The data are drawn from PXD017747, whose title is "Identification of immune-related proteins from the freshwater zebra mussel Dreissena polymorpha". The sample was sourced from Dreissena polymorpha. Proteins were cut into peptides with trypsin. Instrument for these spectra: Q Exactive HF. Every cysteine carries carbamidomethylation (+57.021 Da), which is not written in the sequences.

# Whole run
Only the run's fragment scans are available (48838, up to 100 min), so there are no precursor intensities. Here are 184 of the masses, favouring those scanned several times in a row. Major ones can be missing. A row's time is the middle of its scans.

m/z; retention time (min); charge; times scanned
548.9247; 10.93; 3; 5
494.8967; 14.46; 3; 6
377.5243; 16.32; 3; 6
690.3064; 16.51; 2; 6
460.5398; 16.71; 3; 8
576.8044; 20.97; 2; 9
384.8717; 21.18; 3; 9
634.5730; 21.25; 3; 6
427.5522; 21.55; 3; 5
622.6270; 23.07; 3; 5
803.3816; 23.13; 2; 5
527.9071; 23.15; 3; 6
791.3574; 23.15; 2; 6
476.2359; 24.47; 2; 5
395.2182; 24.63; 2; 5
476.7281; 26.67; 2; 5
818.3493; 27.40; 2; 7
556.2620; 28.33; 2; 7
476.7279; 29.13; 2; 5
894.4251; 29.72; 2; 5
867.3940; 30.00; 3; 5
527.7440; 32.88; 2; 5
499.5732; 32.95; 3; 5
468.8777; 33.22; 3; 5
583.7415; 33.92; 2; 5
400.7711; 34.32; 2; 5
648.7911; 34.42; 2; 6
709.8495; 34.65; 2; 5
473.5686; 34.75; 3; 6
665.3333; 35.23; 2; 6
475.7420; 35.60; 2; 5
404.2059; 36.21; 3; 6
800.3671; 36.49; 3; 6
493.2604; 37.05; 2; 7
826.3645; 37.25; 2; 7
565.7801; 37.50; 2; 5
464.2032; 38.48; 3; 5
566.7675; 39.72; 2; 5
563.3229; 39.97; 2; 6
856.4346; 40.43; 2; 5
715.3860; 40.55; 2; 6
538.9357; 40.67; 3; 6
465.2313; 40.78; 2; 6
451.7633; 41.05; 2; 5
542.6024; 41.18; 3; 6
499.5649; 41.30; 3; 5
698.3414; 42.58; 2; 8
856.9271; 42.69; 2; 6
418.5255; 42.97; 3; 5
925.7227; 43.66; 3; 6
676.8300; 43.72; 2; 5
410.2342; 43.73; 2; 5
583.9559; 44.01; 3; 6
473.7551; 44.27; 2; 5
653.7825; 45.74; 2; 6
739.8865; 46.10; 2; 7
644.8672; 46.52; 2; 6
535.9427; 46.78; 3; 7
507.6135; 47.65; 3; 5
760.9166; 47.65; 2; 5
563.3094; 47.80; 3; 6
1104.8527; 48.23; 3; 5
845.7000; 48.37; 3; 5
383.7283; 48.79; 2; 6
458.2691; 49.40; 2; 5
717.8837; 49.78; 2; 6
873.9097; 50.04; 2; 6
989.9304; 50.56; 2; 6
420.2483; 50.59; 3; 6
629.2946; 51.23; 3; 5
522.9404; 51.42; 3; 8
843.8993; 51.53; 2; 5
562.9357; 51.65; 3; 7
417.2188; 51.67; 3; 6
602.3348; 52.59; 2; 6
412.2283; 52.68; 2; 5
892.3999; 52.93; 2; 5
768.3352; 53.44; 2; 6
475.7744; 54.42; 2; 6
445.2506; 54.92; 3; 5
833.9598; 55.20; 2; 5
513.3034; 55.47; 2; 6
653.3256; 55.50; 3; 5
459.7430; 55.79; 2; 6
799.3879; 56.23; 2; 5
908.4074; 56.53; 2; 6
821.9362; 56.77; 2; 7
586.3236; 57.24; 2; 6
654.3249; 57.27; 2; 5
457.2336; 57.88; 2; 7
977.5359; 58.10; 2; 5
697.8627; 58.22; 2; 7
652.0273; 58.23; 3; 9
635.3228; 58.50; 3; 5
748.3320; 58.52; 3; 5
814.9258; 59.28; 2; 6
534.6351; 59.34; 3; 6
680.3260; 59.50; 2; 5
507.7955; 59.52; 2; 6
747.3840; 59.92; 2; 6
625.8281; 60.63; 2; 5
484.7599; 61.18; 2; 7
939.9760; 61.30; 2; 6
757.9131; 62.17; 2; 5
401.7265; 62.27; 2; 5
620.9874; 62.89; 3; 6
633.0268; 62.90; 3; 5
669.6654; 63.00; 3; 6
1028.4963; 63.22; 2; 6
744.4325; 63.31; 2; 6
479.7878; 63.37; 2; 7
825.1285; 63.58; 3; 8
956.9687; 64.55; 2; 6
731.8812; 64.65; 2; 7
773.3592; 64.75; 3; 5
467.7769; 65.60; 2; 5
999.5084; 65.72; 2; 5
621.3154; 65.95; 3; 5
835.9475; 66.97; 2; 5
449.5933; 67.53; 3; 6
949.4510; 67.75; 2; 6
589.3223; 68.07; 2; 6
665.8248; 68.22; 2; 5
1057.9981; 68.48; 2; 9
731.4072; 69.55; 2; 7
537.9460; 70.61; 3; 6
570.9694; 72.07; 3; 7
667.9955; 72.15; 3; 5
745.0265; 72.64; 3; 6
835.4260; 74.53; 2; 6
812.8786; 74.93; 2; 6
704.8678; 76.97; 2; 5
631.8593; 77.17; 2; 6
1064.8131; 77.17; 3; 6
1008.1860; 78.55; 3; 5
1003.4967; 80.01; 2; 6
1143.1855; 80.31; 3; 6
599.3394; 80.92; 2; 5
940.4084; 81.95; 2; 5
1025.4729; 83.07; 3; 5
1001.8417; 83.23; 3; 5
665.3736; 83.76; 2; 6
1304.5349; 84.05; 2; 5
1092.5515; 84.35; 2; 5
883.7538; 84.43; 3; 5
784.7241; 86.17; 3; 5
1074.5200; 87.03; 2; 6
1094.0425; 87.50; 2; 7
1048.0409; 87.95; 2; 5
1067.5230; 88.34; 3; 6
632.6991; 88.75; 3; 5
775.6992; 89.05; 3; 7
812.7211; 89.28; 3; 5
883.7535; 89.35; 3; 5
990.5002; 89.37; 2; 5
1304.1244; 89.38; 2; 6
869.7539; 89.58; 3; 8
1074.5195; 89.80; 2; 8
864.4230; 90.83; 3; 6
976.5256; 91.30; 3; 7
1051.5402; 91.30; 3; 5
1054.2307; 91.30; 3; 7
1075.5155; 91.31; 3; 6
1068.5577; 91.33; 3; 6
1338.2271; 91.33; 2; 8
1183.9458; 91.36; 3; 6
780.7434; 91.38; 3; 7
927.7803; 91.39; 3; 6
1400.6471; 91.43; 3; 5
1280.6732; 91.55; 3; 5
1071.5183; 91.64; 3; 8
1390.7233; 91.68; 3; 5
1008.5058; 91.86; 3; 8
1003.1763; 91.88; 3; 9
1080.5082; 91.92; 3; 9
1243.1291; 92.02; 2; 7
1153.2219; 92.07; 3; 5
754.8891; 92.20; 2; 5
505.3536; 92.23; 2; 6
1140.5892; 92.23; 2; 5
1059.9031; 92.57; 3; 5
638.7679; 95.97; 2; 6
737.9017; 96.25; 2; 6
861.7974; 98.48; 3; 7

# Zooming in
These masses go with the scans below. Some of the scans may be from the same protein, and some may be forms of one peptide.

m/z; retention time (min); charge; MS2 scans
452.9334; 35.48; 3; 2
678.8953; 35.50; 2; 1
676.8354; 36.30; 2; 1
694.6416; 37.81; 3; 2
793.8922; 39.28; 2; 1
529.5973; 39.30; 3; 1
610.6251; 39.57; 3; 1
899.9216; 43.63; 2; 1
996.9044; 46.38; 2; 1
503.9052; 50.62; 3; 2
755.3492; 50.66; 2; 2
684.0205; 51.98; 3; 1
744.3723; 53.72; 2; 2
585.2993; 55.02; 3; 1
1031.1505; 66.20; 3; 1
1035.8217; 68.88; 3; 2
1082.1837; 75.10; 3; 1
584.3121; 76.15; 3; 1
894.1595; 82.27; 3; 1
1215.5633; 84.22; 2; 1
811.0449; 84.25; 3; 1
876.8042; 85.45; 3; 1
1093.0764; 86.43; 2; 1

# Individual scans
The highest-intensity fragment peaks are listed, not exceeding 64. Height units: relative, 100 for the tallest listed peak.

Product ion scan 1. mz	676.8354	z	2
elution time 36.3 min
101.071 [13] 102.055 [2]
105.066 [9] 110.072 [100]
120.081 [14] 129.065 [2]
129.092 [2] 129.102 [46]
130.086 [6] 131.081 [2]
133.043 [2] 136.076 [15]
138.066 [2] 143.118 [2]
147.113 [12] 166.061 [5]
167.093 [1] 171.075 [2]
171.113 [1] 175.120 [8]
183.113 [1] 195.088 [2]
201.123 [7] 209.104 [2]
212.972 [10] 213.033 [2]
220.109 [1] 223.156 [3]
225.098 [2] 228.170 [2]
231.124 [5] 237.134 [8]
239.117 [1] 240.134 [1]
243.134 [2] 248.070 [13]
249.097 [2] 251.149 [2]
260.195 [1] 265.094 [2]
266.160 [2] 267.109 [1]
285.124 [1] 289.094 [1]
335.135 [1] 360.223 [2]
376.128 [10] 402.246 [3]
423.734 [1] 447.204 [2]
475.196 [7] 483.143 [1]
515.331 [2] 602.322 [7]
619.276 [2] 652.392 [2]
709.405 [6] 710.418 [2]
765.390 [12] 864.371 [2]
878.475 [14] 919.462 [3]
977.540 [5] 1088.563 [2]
Leading candidate: SCQVIYGNANVK (prob. 0.99)
From: a variant or close relative of Metalloendopeptidase (DPMN_149958, A0A9D4FCS7)
Assignments: {"101.071": "imm(Q)", "129.102": "y1-H2O", "130.086": "y1-NH3", "133.043": "imm(C(cam))", "136.076": "imm(Y)", "147.113": "y1", "228.170": "y2-H2O", "248.070": "b2", "335.135": "int(YGN)", "360.223": "y3", "376.128": "b3", "447.204": "a4", "475.196": "b4", "602.322": "y6", "765.390": "y7", "878.475": "y8", "977.540": "y9", "1088.563": "y10-NH3"}

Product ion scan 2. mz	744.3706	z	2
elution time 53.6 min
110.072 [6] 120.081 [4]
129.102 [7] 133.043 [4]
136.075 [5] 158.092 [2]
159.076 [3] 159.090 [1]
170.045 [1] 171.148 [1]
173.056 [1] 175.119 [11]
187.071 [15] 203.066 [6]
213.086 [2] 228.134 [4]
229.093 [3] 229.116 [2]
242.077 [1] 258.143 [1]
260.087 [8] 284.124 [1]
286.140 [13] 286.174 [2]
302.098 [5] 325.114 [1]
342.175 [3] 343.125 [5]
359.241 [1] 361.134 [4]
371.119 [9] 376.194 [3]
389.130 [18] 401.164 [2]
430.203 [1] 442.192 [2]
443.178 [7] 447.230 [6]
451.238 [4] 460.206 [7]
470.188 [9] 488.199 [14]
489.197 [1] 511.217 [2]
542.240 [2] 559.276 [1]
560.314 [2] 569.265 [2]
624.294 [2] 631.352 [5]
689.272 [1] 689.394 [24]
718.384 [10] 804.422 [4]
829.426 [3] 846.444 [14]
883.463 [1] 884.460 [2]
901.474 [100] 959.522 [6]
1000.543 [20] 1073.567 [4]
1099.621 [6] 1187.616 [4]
Leading candidate: SDGEVVPDGSSVLAR (prob. 0.99)
From: Metalloendopeptidase (DPMN_149958, A0A9D4FCS7)
Assignments: {"158.092": "y1-NH3", "159.076": "int(GE-CO)", "173.056": "int(DG)", "175.119": "y1", "187.071": "int(GE)", "203.066": "b2", "213.086": "int(PD)", "229.116": "int(EV)", "242.077": "b3-H2O", "260.087": "b3", "286.140": "int(GEV)", "302.098": "int(DGE)", "359.241": "y3", "361.134": "a4", "371.119": "b4-H2O", "389.130": "b4", "401.164": "int(DGEV)", "451.238": "y9++", "460.206": "a5", "470.188": "b5-H2O", "488.199": "b5", "689.394": "y7", "804.422": "y8", "883.463": "y9-H2O", "901.474": "y9", "1000.543": "y10", "1099.621": "y11"}

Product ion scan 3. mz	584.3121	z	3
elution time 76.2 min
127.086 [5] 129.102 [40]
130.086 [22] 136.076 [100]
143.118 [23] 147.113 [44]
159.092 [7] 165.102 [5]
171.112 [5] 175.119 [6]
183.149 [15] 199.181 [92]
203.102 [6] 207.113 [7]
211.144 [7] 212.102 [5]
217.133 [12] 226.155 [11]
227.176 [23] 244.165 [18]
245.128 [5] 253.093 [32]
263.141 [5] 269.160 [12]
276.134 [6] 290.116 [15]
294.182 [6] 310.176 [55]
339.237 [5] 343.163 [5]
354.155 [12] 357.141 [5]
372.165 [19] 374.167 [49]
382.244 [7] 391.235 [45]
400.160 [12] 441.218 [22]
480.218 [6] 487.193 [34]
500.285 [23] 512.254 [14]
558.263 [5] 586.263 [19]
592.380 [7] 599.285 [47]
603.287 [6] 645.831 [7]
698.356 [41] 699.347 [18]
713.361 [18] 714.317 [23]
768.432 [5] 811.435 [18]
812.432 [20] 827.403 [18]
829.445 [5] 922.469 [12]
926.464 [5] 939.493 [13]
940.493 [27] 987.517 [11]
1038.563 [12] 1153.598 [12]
Leading candidate: LLSFHDVQIVSAMYK (prob. 0.99)
From: a variant or close relative of Metalloendopeptidase (DPMN_149958, A0A9D4FCS7)
Assignments: {"129.102": "y1-H2O", "130.086": "y1-NH3", "136.076": "imm(Y)", "147.113": "y1", "199.181": "a2", "227.176": "b2", "253.093": "int(HD)", "290.116": "int(SAM)", "310.176": "y2", "343.163": "int(DVQ)", "354.155": "int(SFH-H2O)", "372.165": "int(SFH)", "400.160": "int(FHD)", "441.218": "y3", "480.218": "int(HDVQ)", "487.193": "int(SFHD)", "512.254": "y4", "599.285": "y5", "645.831": "y11++", "698.356": "y6", "713.361": "b6", "811.435": "y7", "812.432": "b7", "922.469": "b8-H2O", "939.493": "y8", "940.493": "b8", "1038.563": "y9", "1153.598": "y10"}

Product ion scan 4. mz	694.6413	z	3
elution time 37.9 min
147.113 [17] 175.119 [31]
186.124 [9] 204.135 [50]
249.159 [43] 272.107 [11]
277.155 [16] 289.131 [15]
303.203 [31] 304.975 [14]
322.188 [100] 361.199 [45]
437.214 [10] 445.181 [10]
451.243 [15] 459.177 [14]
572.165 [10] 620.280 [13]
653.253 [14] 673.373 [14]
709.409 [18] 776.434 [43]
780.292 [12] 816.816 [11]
Leading candidate: CKEMCAHVECPTGAFVGK isolated at M+1 (prob. 0.90)
From: Metalloendopeptidase (DPMN_149958, A0A9D4FCS7)
Assignments: {"147.113": "y1", "186.124": "y2-H2O", "204.135": "y2", "272.107": "b2-NH3", "289.131": "b2", "303.203": "y3", "437.214": "int(AHVE)", "459.177": "b7++", "653.253": "b10++", "776.434": "y8", "780.292": "b6"}

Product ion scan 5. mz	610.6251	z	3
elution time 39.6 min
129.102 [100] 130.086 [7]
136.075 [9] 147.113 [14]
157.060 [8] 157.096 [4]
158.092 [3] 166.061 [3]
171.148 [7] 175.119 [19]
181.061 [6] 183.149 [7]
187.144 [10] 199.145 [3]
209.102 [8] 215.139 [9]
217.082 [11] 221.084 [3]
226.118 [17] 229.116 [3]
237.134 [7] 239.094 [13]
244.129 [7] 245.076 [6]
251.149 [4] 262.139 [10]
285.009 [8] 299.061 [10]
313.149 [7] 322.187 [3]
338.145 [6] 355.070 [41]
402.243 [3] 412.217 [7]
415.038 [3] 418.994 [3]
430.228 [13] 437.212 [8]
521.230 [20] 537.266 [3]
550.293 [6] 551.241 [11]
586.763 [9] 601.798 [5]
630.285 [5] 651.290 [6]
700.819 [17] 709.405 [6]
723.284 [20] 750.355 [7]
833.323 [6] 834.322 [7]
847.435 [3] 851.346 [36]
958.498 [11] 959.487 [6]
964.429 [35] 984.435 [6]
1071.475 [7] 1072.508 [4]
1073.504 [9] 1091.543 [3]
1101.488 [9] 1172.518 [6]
Leading candidate: SDKVVEAHLQSDWCR (prob. 0.99)
From: Metalloendopeptidase (DPMN_149958, A0A9D4FCS7)
Assignments: {"158.092": "y1-NH3", "175.119": "y1", "313.149": "b3-H2O", "322.187": "int(AHL)", "338.145": "int(EAH)", "412.217": "b4-H2O", "430.228": "b4", "437.212": "int(VEAH)", "521.230": "y3", "551.241": "y8++", "586.763": "y9++", "651.290": "y10++", "700.819": "y11++", "723.284": "y5", "750.355": "y12++", "833.323": "y6-H2O", "834.322": "y6-NH3", "851.346": "y6", "964.429": "y7", "1101.488": "y8", "1172.518": "y9"}

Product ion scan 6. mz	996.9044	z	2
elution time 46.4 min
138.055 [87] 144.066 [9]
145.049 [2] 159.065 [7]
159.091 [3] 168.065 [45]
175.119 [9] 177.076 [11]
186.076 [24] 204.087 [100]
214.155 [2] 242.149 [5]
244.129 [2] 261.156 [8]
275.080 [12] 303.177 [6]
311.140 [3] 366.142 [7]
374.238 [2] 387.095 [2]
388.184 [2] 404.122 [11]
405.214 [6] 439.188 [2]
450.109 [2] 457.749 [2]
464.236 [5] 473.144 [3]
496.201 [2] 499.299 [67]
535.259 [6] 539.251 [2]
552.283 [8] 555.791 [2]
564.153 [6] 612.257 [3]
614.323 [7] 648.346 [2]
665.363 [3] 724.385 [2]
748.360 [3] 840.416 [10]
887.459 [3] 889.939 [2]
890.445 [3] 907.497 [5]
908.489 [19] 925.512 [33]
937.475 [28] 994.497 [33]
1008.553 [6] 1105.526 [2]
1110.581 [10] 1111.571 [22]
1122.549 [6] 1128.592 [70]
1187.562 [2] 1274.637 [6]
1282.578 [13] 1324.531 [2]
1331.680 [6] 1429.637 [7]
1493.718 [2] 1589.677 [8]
Leading candidate: NCECFCQGPPEDPVQR (prob. 0.99)
From: a variant or close relative of Metalloendopeptidase (DPMN_149958, A0A9D4FCS7)
Assignments: {"175.119": "y1", "275.080": "b2", "303.177": "y2", "387.095": "b3-NH3", "404.122": "b3", "450.109": "int(CEC)", "499.299": "y4", "564.153": "b4", "614.323": "y5", "840.416": "y7", "937.475": "y8", "994.497": "y9", "1105.526": "y10-NH3", "1122.549": "y10", "1282.578": "y11", "1429.637": "y12", "1589.677": "y13"}

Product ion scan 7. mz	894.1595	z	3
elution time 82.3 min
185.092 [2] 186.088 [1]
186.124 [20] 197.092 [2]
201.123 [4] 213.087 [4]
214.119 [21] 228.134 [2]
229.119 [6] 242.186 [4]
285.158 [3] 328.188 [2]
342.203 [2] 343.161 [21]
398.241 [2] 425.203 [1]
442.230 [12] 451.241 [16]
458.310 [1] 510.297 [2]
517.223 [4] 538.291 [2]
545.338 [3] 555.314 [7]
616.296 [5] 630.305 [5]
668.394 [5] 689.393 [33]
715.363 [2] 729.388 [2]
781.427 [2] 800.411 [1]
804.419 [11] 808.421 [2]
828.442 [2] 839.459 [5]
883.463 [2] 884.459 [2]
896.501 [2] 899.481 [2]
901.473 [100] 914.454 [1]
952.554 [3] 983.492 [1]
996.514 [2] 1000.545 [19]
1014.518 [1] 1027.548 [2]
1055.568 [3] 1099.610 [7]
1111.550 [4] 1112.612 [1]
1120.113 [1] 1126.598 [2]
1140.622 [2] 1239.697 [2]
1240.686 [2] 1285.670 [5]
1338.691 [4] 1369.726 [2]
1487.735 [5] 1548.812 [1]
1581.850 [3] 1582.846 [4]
Compared with scan 2, the neutral mass is about 1192.73 Da heavier. Shared peaks include that scan's y7, y8, y9, y9++, y10 and y11. Shifted by that mass: that scan's b4 to 1581.850 (b15 here).
Leading candidate: NVEVLLNGILKSDGEVVPDGSSVLAR (prob. 0.99)
From: Metalloendopeptidase (DPMN_149958, A0A9D4FCS7)
Assignments: {"185.092": "int(PD-CO)", "186.124": "a2", "197.092": "b2-NH3", "201.123": "int(VE-CO)", "213.087": "int(PD)", "214.119": "b2", "228.134": "int(LN)", "229.119": "int(VE)", "242.186": "int(LK)", "285.158": "int(LNG)", "328.188": "int(VEV)", "342.203": "int(EVL)", "343.161": "b3", "398.241": "int(LLNG)", "425.203": "b4-NH3", "442.230": "b4", "451.241": "y9++", "458.310": "y4", "538.291": "b5-NH3", "545.338": "y5", "555.314": "b5", "668.394": "b6", "689.393": "y7", "804.419": "y8", "808.421": "y16++", "839.459": "b8", "883.463": "y9-H2O", "884.459": "y9-H2O iso1", "901.473": "y9", "952.554": "b9", "1000.545": "y10", "1099.610": "y11", "1120.113": "y22++", "1285.670": "y13", "1487.735": "y15", "1581.850": "b15", "1582.846": "b15 iso1"}

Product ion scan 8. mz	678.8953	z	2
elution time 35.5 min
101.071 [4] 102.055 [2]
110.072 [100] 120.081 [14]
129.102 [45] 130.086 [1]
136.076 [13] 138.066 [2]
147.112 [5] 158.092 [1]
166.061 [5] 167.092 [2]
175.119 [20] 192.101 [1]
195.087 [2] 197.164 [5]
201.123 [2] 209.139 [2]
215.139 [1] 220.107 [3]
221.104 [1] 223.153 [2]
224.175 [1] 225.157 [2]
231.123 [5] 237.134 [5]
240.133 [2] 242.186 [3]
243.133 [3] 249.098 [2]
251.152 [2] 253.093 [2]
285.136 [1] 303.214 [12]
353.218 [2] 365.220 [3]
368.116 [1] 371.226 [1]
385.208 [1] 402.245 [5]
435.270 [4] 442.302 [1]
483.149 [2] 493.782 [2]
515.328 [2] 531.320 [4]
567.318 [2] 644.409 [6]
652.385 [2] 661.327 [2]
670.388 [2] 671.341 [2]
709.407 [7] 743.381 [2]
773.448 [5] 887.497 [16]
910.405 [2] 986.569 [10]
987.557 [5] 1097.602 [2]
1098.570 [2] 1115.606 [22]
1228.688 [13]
Leading candidate: KLEVNELVEKR (prob. 0.99)
From: Uncharacterized protein (DPMN_184286, A0A9D4DIW3)
Assignments: {"102.055": "imm(E)", "158.092": "y1-NH3", "175.119": "y1", "224.175": "b2-H2O", "225.157": "b2-NH3", "242.186": "b2", "303.214": "y2", "353.218": "b3-H2O", "371.226": "b3", "493.782": "y8++", "531.320": "y4", "567.318": "b5-NH3", "644.409": "y5", "670.388": "precursor-NH3++", "773.448": "y6", "887.497": "y7", "986.569": "y8", "1097.602": "y9-H2O", "1098.570": "y9-NH3", "1115.606": "y9", "1228.688": "y10"}

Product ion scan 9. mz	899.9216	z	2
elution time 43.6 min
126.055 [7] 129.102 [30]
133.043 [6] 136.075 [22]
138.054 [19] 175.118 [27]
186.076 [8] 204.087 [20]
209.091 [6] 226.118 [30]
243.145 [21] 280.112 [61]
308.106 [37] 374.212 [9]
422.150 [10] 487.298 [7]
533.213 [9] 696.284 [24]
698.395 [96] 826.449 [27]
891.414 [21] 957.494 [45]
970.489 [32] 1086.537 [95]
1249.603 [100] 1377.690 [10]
Leading candidate: CFNKYEMQPNLQAR (prob. 0.99)
From: a variant or close relative of Metalloendopeptidase (DPMN_149958, A0A9D4FCS7)
Assignments: {"133.043": "a1", "136.075": "imm(Y)", "175.118": "y1", "226.118": "int(QP)", "243.145": "int(NK)", "280.112": "a2", "308.106": "b2", "374.212": "y3", "422.150": "b3", "487.298": "y4", "533.213": "b4-NH3", "696.284": "b5-NH3", "698.395": "y6", "826.449": "y7", "891.414": "precursor-NH3++", "957.494": "y8", "1086.537": "y9", "1249.603": "y10", "1377.690": "y11"}

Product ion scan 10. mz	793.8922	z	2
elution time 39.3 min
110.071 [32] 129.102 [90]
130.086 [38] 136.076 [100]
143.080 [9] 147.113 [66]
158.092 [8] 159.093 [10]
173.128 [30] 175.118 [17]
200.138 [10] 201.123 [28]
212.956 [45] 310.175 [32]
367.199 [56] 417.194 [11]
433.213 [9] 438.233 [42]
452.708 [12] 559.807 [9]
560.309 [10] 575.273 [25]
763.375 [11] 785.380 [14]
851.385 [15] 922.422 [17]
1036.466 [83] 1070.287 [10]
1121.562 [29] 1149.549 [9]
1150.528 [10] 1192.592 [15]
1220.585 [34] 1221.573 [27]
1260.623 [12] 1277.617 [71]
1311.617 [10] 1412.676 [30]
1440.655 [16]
Leading candidate: RFEESTTANLAGYK (prob. 0.99)
From: Uncharacterized protein (DPMN_184286, A0A9D4DIW3)
Assignments: {"129.102": "y1-H2O", "130.086": "y1-NH3", "136.076": "imm(Y)", "147.113": "y1", "310.175": "y2", "367.199": "y3", "417.194": "b7-H2O++", "433.213": "b3", "438.233": "y4", "452.708": "b8-H2O++", "575.273": "b10++", "785.380": "precursor-NH3++", "851.385": "b7", "922.422": "b8", "1036.466": "b9", "1149.549": "b10", "1192.592": "a11", "1220.585": "b11", "1277.617": "b12", "1412.676": "y13-H2O", "1440.655": "b13"}

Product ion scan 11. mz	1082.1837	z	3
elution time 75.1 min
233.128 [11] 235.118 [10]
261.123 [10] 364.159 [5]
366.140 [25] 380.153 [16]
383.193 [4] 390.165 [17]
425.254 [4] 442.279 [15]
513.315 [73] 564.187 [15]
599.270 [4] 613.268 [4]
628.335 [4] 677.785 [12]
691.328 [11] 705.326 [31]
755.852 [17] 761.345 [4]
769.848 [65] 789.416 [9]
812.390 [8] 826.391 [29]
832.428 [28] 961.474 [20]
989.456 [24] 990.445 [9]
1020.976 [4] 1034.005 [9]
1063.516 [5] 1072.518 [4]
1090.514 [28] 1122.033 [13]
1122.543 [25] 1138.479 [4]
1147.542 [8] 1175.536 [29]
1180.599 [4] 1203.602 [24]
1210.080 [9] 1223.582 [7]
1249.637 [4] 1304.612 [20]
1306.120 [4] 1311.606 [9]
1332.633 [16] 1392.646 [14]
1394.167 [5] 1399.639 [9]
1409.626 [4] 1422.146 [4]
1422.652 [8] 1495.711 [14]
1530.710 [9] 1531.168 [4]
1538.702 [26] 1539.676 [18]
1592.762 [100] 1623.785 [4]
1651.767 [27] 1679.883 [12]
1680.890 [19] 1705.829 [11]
Leading candidate: IASESEESRWPHEIPYEIEEGFDAPGIR isolated at M+1 (prob. 0.99)
From: Metalloendopeptidase (DPMN_149958, A0A9D4FCS7)
Assignments: {"233.128": "int(PY-CO)", "235.118": "int(PH)", "261.123": "int(PY)", "364.159": "int(PHE)", "383.193": "b4-H2O", "390.165": "int(PYE)", "425.254": "y4-NH3", "442.279": "y4", "513.315": "y5", "599.270": "b6-H2O", "628.335": "y6", "705.326": "b12++", "761.345": "b13-NH3++", "769.848": "b13++", "826.391": "b14++", "832.428": "y8", "961.474": "y9", "989.456": "b9", "1020.976": "b17++", "1072.518": "y10-H2O", "1090.514": "y10", "1147.542": "a10", "1175.536": "b10", "1203.602": "y11", "1332.633": "y12", "1392.646": "b24-H2O++", "1409.626": "b12", "1422.146": "y24++", "1422.652": "y24++ iso1", "1495.711": "y13", "1538.702": "b13", "1592.762": "y14", "1623.785": "a14", "1651.767": "b14", "1705.829": "y15"}

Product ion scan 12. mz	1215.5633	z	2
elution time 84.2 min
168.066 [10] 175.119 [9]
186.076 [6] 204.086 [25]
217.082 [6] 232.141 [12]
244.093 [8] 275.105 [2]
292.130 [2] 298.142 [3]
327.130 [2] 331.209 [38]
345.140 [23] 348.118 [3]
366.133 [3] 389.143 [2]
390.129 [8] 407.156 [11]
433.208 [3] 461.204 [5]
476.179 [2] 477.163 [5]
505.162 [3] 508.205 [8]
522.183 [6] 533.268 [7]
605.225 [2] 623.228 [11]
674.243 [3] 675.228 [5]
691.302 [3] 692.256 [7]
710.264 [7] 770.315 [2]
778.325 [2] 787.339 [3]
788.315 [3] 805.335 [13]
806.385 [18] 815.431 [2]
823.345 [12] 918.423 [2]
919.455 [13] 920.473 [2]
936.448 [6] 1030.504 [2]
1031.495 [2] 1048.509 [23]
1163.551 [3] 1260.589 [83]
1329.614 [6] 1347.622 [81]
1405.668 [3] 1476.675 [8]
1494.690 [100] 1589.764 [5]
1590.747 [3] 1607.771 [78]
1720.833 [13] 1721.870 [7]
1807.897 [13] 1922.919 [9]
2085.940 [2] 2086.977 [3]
Leading candidate: TDQYDSIIFSPDEICLSDVGR (prob. 0.99)
From: Metalloendopeptidase (DPMN_149958, A0A9D4FCS7)
Assignments: {"175.119": "y1", "217.082": "b2", "232.141": "y2", "244.093": "int(DQ)", "292.130": "int(QY)", "327.130": "b3-H2O", "331.209": "y3", "345.140": "b3", "407.156": "int(DQY)", "476.179": "int(CLSD)", "508.205": "b4", "522.183": "int(DQYD)", "533.268": "y5", "605.225": "b5-H2O", "623.228": "b5", "692.256": "b6-H2O", "710.264": "b6", "805.335": "b7-H2O", "806.385": "y7", "823.345": "b7", "918.423": "b8-H2O", "1030.504": "y9-H2O", "1031.495": "y9-NH3", "1048.509": "y9", "1163.551": "y10", "1260.589": "y11", "1329.614": "y12-H2O", "1347.622": "y12", "1476.675": "y13-H2O", "1494.690": "y13", "1589.764": "y14-H2O", "1590.747": "y14-NH3", "1607.771": "y14", "1807.897": "y16", "1922.919": "y17"}

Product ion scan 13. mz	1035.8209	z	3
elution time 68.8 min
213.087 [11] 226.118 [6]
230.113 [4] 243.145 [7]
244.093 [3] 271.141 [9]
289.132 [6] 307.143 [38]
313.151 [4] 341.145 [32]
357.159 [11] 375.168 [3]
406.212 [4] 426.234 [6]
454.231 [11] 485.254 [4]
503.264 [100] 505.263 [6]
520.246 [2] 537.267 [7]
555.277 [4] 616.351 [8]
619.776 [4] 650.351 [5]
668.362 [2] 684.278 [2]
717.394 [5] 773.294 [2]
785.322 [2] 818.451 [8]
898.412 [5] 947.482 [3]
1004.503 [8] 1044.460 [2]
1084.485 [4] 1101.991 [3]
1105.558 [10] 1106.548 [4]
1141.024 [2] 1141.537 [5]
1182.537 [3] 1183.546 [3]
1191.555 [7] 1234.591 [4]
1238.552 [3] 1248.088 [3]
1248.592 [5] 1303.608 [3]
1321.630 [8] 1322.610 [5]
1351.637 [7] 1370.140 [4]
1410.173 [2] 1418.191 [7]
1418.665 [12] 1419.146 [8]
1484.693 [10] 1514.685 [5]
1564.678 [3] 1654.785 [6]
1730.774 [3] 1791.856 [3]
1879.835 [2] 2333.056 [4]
Leading candidate: no confident match

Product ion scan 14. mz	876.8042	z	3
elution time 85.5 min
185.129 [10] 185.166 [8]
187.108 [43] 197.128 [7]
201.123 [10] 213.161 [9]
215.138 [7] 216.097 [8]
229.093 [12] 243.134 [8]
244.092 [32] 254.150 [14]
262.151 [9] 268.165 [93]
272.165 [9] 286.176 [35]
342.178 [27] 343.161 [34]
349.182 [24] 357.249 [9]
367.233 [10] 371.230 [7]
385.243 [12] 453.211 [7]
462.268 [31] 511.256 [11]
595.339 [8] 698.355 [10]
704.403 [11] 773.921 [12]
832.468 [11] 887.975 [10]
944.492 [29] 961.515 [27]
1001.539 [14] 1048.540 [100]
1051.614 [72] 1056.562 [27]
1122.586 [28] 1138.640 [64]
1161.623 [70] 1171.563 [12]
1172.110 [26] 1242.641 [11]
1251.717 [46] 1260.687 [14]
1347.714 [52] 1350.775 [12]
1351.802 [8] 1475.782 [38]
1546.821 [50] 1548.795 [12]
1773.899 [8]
Leading candidate: VSVVDQINNLAQSVISEQNKLSSR (prob. 0.99)
From: Uncharacterized protein (DPMN_184286, A0A9D4DIW3)
Assignments: {"185.129": "int(LA)", "185.166": "int(VI-CO)", "187.108": "b2", "201.123": "int(IS)", "213.161": "int(VI)", "216.097": "int(QS)", "229.093": "int(NN)", "244.092": "int(DQ)", "262.151": "y2", "268.165": "b3-H2O", "286.176": "b3", "342.178": "int(INN)", "343.161": "int(VDQ)", "349.182": "y3", "357.249": "a4", "367.233": "b4-H2O", "385.243": "b4", "462.268": "y4", "704.403": "y6", "773.921": "y14++", "832.468": "y7", "944.492": "y17++", "961.515": "y8", "1048.540": "y9", "1056.562": "y19-NH3++", "1122.586": "y20++", "1161.623": "y10", "1172.110": "y21++", "1260.687": "y11", "1347.714": "y12", "1475.782": "y13", "1546.821": "y14"}

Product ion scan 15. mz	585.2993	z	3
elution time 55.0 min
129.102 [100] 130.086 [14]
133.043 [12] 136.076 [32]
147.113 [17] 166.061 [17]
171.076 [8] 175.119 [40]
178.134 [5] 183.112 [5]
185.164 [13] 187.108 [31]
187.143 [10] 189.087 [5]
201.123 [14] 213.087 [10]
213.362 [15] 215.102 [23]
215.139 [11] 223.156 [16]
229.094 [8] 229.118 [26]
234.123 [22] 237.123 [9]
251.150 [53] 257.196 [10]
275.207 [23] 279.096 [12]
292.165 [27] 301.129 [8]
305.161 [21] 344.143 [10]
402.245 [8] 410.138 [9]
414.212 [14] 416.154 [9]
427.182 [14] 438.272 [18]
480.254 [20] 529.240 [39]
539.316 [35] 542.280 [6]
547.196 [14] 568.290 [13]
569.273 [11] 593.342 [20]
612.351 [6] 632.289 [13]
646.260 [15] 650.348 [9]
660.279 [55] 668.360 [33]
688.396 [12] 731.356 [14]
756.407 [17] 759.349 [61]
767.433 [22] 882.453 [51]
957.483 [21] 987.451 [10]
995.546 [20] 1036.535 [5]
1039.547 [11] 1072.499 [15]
Leading candidate: LHYDMVIDVETYKK (prob. 0.99)
From: Metalloendopeptidase (DPMN_149958, A0A9D4FCS7)
Assignments: {"129.102": "y1-H2O", "130.086": "y1-NH3", "136.076": "imm(Y)", "147.113": "y1", "187.108": "int(DV-CO)", "201.123": "int(ID-CO)", "215.102": "int(DV)", "223.156": "a2", "229.118": "int(ID)", "251.150": "b2", "257.196": "y2-H2O", "275.207": "y2", "279.096": "int(YD)", "292.165": "int(YK)", "301.129": "int(HY)", "344.143": "int(DVE)", "410.138": "int(YDM)", "414.212": "b3", "416.154": "int(HYD)", "438.272": "y3", "529.240": "b4", "539.316": "y4", "547.196": "int(HYDM)", "632.289": "a5", "650.348": "y5-H2O", "660.279": "b5", "668.360": "y5", "731.356": "a6", "759.349": "b6", "767.433": "y6", "882.453": "y7", "987.451": "b8", "995.546": "y8"}

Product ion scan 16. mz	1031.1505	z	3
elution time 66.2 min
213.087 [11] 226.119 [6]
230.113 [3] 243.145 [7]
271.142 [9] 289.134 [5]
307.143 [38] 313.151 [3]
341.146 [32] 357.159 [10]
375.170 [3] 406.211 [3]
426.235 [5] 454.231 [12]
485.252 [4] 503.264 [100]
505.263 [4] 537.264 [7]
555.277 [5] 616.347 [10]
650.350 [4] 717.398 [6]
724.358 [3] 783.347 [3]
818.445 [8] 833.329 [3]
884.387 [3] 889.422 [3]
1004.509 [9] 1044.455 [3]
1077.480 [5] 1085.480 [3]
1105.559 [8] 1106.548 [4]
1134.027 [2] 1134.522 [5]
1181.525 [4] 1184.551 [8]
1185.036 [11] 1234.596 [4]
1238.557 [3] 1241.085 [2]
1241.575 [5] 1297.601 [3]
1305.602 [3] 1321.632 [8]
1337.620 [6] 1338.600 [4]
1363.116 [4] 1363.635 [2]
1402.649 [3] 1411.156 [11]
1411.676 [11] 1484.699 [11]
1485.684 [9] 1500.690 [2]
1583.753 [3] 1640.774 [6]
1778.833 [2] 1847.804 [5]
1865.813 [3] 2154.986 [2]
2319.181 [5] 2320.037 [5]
Leading candidate: GNVPDQLTLTCDHGVYSETGETTLPVCK (prob. 0.99)
From: Metalloendopeptidase (DPMN_149958, A0A9D4FCS7)
Assignments: {"213.087": "int(PD)", "243.145": "a3", "271.142": "b3", "289.134": "y2-H2O", "307.143": "y2", "341.146": "int(PDQ)", "357.159": "int(PVC)", "375.170": "int(LTC)", "406.211": "y3", "454.231": "int(PDQL)", "485.252": "y4-H2O", "503.264": "y4", "555.277": "int(PDQLT)", "616.347": "y5", "717.398": "y6", "724.358": "b7", "818.445": "y7", "889.422": "y16++", "1004.509": "y9", "1044.455": "b19++", "1077.480": "y19++", "1105.559": "y10", "1134.027": "y20++", "1134.522": "y20++ iso1", "1184.551": "y21++", "1234.596": "y11", "1238.557": "b23++", "1241.085": "y22++", "1321.632": "y12", "1402.649": "y25-NH3++", "1411.156": "y25++", "1484.699": "y13", "1583.753": "y14", "1640.774": "y15"}

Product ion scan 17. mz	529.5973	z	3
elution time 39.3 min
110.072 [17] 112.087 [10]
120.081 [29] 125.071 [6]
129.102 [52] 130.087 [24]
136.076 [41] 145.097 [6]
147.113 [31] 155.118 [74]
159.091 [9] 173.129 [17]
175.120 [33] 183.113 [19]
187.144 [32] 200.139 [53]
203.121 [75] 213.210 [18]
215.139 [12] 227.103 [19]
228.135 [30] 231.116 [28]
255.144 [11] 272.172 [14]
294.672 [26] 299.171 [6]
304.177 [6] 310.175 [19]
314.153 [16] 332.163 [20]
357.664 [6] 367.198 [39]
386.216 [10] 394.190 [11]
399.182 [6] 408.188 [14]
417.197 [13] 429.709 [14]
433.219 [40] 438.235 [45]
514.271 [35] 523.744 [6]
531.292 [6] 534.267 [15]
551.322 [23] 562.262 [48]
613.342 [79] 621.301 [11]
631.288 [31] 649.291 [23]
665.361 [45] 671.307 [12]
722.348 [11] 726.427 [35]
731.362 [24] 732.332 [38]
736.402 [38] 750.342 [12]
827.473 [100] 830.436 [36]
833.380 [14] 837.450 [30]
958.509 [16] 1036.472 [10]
Same neutral mass as scan 10, in a different charge state and at about the same time. Recurring here: that scan's b3, b9, y1, y2, y3 and y4.
Leading candidate: RFEESTTANLAGYK (prob. 0.99)
From: Uncharacterized protein (DPMN_184286, A0A9D4DIW3)
Assignments: {"112.087": "imm(R-NH3)", "120.081": "imm(F)", "129.102": "y1-H2O", "130.087": "y1-NH3", "136.076": "imm(Y)", "147.113": "y1", "299.171": "int(ANL)", "304.177": "b2", "310.175": "y2", "367.198": "y3", "417.197": "b7-H2O++", "433.219": "b3", "438.235": "y4", "534.267": "a4", "551.322": "y5", "562.262": "b4", "621.301": "a5", "631.288": "b5-H2O", "649.291": "b5", "665.361": "y6", "722.348": "a6", "732.332": "b6-H2O", "736.402": "y7", "750.342": "b6", "833.380": "b7-H2O", "837.450": "y8", "1036.472": "b9"}

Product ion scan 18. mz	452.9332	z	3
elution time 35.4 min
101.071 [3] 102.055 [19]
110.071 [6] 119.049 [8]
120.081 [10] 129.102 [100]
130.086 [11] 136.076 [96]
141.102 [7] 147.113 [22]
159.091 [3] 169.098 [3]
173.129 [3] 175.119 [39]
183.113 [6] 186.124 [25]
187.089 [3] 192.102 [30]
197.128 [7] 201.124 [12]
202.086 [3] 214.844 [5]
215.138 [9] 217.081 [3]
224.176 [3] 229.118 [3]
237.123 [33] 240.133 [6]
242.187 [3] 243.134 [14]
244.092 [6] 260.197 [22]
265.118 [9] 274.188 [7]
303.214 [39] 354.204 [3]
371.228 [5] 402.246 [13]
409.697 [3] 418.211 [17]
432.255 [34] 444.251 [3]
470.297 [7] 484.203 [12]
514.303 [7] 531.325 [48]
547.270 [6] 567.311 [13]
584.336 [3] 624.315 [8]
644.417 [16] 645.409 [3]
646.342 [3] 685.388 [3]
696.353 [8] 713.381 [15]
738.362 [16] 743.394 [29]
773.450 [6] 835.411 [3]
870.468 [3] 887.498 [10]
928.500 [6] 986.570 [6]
Same neutral mass as scan 8, in a different charge state and at about the same time. Recurring here: scan 8's b3, y1, y2, y4, y5, y6, y7 and y8.
Leading candidate: KLEVNELVEKR (prob. 0.99)
From: Uncharacterized protein (DPMN_184286, A0A9D4DIW3)
Assignments: {"102.055": "imm(E)", "175.119": "y1", "224.176": "b2-H2O", "242.187": "b2", "303.214": "y2", "354.204": "b3-NH3", "371.228": "b3", "432.255": "y3", "444.251": "y7++", "470.297": "b4", "514.303": "y4-NH3", "531.325": "y4", "567.311": "b5-NH3", "584.336": "b5", "644.417": "y5", "685.388": "a6", "696.353": "b6-NH3", "713.381": "b6", "773.450": "y6", "870.468": "y7-NH3", "887.498": "y7", "986.570": "y8"}

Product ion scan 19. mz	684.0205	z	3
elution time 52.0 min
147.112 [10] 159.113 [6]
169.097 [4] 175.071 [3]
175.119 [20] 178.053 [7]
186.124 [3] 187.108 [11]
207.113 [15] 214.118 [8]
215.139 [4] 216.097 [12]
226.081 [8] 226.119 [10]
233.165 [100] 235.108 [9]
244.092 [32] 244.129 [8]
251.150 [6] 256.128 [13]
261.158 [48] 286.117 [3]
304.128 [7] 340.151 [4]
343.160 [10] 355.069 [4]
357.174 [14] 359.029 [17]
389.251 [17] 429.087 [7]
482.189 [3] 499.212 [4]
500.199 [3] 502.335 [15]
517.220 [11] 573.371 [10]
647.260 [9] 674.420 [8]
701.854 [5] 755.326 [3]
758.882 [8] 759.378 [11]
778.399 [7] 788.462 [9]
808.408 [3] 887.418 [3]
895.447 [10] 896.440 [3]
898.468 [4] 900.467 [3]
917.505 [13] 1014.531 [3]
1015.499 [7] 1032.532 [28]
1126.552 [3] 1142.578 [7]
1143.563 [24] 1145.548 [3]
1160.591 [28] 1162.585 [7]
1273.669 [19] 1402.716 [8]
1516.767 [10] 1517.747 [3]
Leading candidate: LFSSVNEIQDENTALKNK (prob. 0.99)
From: Uncharacterized protein (DPMN_184286, A0A9D4DIW3)
Assignments: {"147.112": "y1", "159.113": "int(SV-CO)", "169.097": "int(SV-H2O)", "175.071": "int(SS)", "186.124": "int(VN-CO)", "187.108": "int(SV)", "207.113": "int(FS-CO)", "214.118": "int(VN)", "216.097": "int(NT)", "226.081": "int(NE-H2O)", "233.165": "a2", "235.108": "int(FS)", "244.092": "int(NE)", "244.129": "y2-NH3", "261.158": "b2", "343.160": "int(VNE)", "357.174": "int(NEI)", "389.251": "y3", "502.335": "y4", "573.371": "y5", "674.420": "y6", "701.854": "y12++", "758.882": "y13++", "759.378": "y13++ iso1", "788.462": "y7", "808.408": "y14++", "895.447": "b16++", "917.505": "y8", "1014.531": "y9-H2O", "1015.499": "y9-NH3", "1032.532": "y9", "1142.578": "y10-H2O", "1143.563": "y10-NH3", "1160.591": "y10", "1273.669": "y11", "1402.716": "y12", "1516.767": "y13"}

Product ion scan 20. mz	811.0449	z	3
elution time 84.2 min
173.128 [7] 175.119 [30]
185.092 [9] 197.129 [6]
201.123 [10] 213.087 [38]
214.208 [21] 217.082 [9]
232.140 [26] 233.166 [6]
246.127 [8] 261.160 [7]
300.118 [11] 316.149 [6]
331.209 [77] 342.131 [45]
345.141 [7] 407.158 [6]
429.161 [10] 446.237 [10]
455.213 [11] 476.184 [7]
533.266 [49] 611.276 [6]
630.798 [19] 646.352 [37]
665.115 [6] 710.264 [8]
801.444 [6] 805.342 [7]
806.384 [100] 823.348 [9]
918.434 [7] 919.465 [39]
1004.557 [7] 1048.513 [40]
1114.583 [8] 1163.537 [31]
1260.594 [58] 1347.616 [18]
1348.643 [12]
Leading candidate: TDQYDSIIFSPDEICLSDVGR isolated at M+1 (prob. 0.99)
From: Metalloendopeptidase (DPMN_149958, A0A9D4FCS7)
Assignments: {"173.128": "int(SI-CO)", "175.119": "y1", "185.092": "int(SP)", "201.123": "int(SI)", "213.087": "int(PD)", "217.082": "b2", "232.140": "y2", "233.166": "int(IF-CO)", "261.160": "int(IF)", "300.118": "int(SPD)", "316.149": "int(DSI)", "331.209": "y3", "342.131": "int(PDE)", "345.141": "b3", "407.158": "int(DQY)", "429.161": "int(SPDE)", "446.237": "y4", "455.213": "int(PDEI)", "476.184": "int(CLSD)", "533.266": "y5", "630.798": "y11++", "646.352": "y6", "710.264": "b6", "805.342": "b7-H2O", "806.384": "y7", "823.348": "b7", "919.465": "y8", "1048.513": "y9", "1163.537": "y10", "1260.594": "y11", "1347.616": "y12"}

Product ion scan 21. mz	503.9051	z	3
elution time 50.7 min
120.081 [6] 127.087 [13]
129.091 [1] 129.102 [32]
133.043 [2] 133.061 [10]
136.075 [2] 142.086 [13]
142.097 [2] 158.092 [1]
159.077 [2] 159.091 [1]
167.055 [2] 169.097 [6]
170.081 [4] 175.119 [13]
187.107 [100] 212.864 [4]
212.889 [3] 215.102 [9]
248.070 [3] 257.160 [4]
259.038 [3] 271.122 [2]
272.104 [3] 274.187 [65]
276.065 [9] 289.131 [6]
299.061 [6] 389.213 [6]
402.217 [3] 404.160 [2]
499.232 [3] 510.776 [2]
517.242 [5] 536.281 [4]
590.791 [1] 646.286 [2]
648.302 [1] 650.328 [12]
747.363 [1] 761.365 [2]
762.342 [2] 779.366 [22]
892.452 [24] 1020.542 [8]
Leading candidate: DVDCKIENFDVR (prob. 0.99)
From: Metalloendopeptidase (DPMN_149958, A0A9D4FCS7)
Assignments: {"120.081": "imm(F)", "133.043": "imm(C(cam))", "158.092": "y1-NH3", "175.119": "y1", "187.107": "a2", "215.102": "b2", "248.070": "int(DC-CO)", "257.160": "y2-NH3", "274.187": "y2", "276.065": "int(DC)", "289.131": "int(CK)", "389.213": "y3", "402.217": "int(CKI)", "404.160": "int(DCK)", "510.776": "y8++", "517.242": "int(DCKI)", "536.281": "y4", "590.791": "y9++", "648.302": "y10++", "650.328": "y5", "762.342": "y6-NH3", "779.366": "y6", "892.452": "y7", "1020.542": "y8"}

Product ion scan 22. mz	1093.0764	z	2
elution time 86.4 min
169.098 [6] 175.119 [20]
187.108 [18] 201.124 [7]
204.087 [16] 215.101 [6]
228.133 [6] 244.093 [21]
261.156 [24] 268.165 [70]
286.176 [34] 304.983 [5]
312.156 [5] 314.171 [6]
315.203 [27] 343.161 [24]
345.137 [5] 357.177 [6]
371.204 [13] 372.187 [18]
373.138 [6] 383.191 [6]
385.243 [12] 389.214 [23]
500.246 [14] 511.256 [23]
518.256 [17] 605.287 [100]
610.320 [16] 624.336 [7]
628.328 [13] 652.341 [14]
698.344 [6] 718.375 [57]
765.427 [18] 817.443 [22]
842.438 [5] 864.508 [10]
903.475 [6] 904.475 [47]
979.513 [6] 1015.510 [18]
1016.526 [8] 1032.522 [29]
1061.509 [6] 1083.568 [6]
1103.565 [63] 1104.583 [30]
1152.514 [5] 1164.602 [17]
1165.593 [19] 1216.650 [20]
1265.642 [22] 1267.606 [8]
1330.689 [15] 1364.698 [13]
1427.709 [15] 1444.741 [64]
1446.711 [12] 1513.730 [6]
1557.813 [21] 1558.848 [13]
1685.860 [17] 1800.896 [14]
Compared with scan 14, the neutral mass is about 443.25 Da lighter. Recurring here: scan 14's b2, b3 and b4. Shifted by that mass: scan 14's y6 to 261.156 (y2 here), y7 to 389.214 (y3 here), y8 to 518.256 (y4 here), y9 to 605.287 (y5 here), y10 to 718.375 (y6 here).
Leading candidate: VSVVDQINNLAQSVISEQNK (prob. 0.99)
From: Uncharacterized protein (DPMN_184286, A0A9D4DIW3)
Assignments: {"169.098": "b2-H2O", "187.108": "b2", "201.124": "int(IS)", "215.101": "int(VD)", "228.133": "int(IN)", "244.093": "int(DQ)", "261.156": "y2", "268.165": "b3-H2O", "286.176": "b3", "314.171": "int(VVD)", "343.161": "int(VDQ)", "345.137": "int(SEQ)", "357.177": "int(DQI)", "371.204": "y3-H2O", "372.187": "y3-NH3", "385.243": "b4", "389.214": "y3", "500.246": "y4-H2O", "518.256": "y4", "605.287": "y5", "610.320": "b6-H2O", "628.328": "b6", "718.375": "y6", "817.443": "y7", "904.475": "y8", "1015.510": "y9-NH3", "1032.522": "y9", "1103.565": "y10", "1216.650": "y11", "1330.689": "y12", "1427.709": "y13-NH3", "1444.741": "y13", "1557.813": "y14", "1685.860": "y15", "1800.896": "y16"}

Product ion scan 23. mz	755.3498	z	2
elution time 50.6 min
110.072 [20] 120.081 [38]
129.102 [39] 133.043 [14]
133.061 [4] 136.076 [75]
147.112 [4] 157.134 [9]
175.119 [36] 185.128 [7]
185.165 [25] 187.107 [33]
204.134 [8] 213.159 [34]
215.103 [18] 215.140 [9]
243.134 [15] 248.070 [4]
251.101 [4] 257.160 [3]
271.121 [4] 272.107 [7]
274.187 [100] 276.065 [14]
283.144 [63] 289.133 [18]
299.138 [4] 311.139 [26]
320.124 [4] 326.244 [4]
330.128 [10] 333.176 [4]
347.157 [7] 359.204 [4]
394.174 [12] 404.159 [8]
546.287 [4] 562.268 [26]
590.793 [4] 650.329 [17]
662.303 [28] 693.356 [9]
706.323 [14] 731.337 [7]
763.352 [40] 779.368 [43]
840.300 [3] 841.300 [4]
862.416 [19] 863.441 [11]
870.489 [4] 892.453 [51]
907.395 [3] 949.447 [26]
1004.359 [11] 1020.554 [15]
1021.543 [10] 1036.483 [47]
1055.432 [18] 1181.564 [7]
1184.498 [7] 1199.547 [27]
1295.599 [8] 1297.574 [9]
The same neutral mass as scan 21, in a different charge state and at about the same time. Shared peaks include that scan's b2, y1, y2, y5, y6, y7, y8 and y9++.
Leading candidate: DVDCKIENFDVR (prob. 0.90)
From: Metalloendopeptidase (DPMN_149958, A0A9D4FCS7)
Assignments: {"120.081": "imm(F)", "133.043": "imm(C(cam))", "175.119": "y1", "187.107": "a2", "215.103": "b2", "257.160": "y2-NH3", "274.187": "y2", "330.128": "b3", "404.159": "int(DCK)", "590.793": "y9++", "650.329": "y5", "731.337": "b6", "779.368": "y6", "892.453": "y7", "1020.554": "y8", "1295.599": "y10"}

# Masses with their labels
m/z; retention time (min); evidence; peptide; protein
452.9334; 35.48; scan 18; KLEVNELVEKR; Uncharacterized protein (A0A9D4DIW3)
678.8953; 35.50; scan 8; KLEVNELVEKR; Uncharacterized protein (A0A9D4DIW3)
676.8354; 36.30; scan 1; SCQVIYGNANVK; a variant or close relative of Metalloendopeptidase (A0A9D4FCS7)
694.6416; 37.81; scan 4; CKEMCAHVECPTGAFVGK isolated at M+1; Metalloendopeptidase (A0A9D4FCS7)
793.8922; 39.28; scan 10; RFEESTTANLAGYK; Uncharacterized protein (A0A9D4DIW3)
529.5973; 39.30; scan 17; RFEESTTANLAGYK; Uncharacterized protein (A0A9D4DIW3)
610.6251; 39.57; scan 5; SDKVVEAHLQSDWCR; Metalloendopeptidase (A0A9D4FCS7)
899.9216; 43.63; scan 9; CFNKYEMQPNLQAR; a variant or close relative of Metalloendopeptidase (A0A9D4FCS7)
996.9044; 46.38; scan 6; NCECFCQGPPEDPVQR; a variant or close relative of Metalloendopeptidase (A0A9D4FCS7)
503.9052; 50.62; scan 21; DVDCKIENFDVR; Metalloendopeptidase (A0A9D4FCS7)
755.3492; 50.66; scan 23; DVDCKIENFDVR; Metalloendopeptidase (A0A9D4FCS7)
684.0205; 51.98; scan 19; LFSSVNEIQDENTALKNK; Uncharacterized protein (A0A9D4DIW3)
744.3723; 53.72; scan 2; SDGEVVPDGSSVLAR; Metalloendopeptidase (A0A9D4FCS7)
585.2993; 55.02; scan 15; LHYDMVIDVETYKK; Metalloendopeptidase (A0A9D4FCS7)
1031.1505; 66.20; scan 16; GNVPDQLTLTCDHGVYSETGETTLPVCK; Metalloendopeptidase (A0A9D4FCS7)
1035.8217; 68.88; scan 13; not assigned; -
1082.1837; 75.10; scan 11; IASESEESRWPHEIPYEIEEGFDAPGIR isolated at M+1; Metalloendopeptidase (A0A9D4FCS7)
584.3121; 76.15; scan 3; LLSFHDVQIVSAMYK; a variant or close relative of Metalloendopeptidase (A0A9D4FCS7)
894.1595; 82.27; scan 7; NVEVLLNGILKSDGEVVPDGSSVLAR; Metalloendopeptidase (A0A9D4FCS7)
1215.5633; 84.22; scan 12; TDQYDSIIFSPDEICLSDVGR; Metalloendopeptidase (A0A9D4FCS7)
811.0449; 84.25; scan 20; TDQYDSIIFSPDEICLSDVGR isolated at M+1; Metalloendopeptidase (A0A9D4FCS7)
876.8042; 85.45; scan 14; VSVVDQINNLAQSVISEQNKLSSR; Uncharacterized protein (A0A9D4DIW3)
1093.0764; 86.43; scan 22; VSVVDQINNLAQSVISEQNK; Uncharacterized protein (A0A9D4DIW3)

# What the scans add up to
- Scans 1, 2, 3, 4, 5, 6, 7, 9, 11, 12, 15, 16, 20, 21 and 23: 13 peptides of Metalloendopeptidase (DPMN_149958, A0A9D4FCS7) or of its close relatives.
- Scans 8, 10, 14, 17, 18, 19 and 22: 5 peptides of Uncharacterized protein (DPMN_184286, A0A9D4DIW3). These scans cover residues 105-122, 182-205, 212-222 and 256-269 of its 615 residues.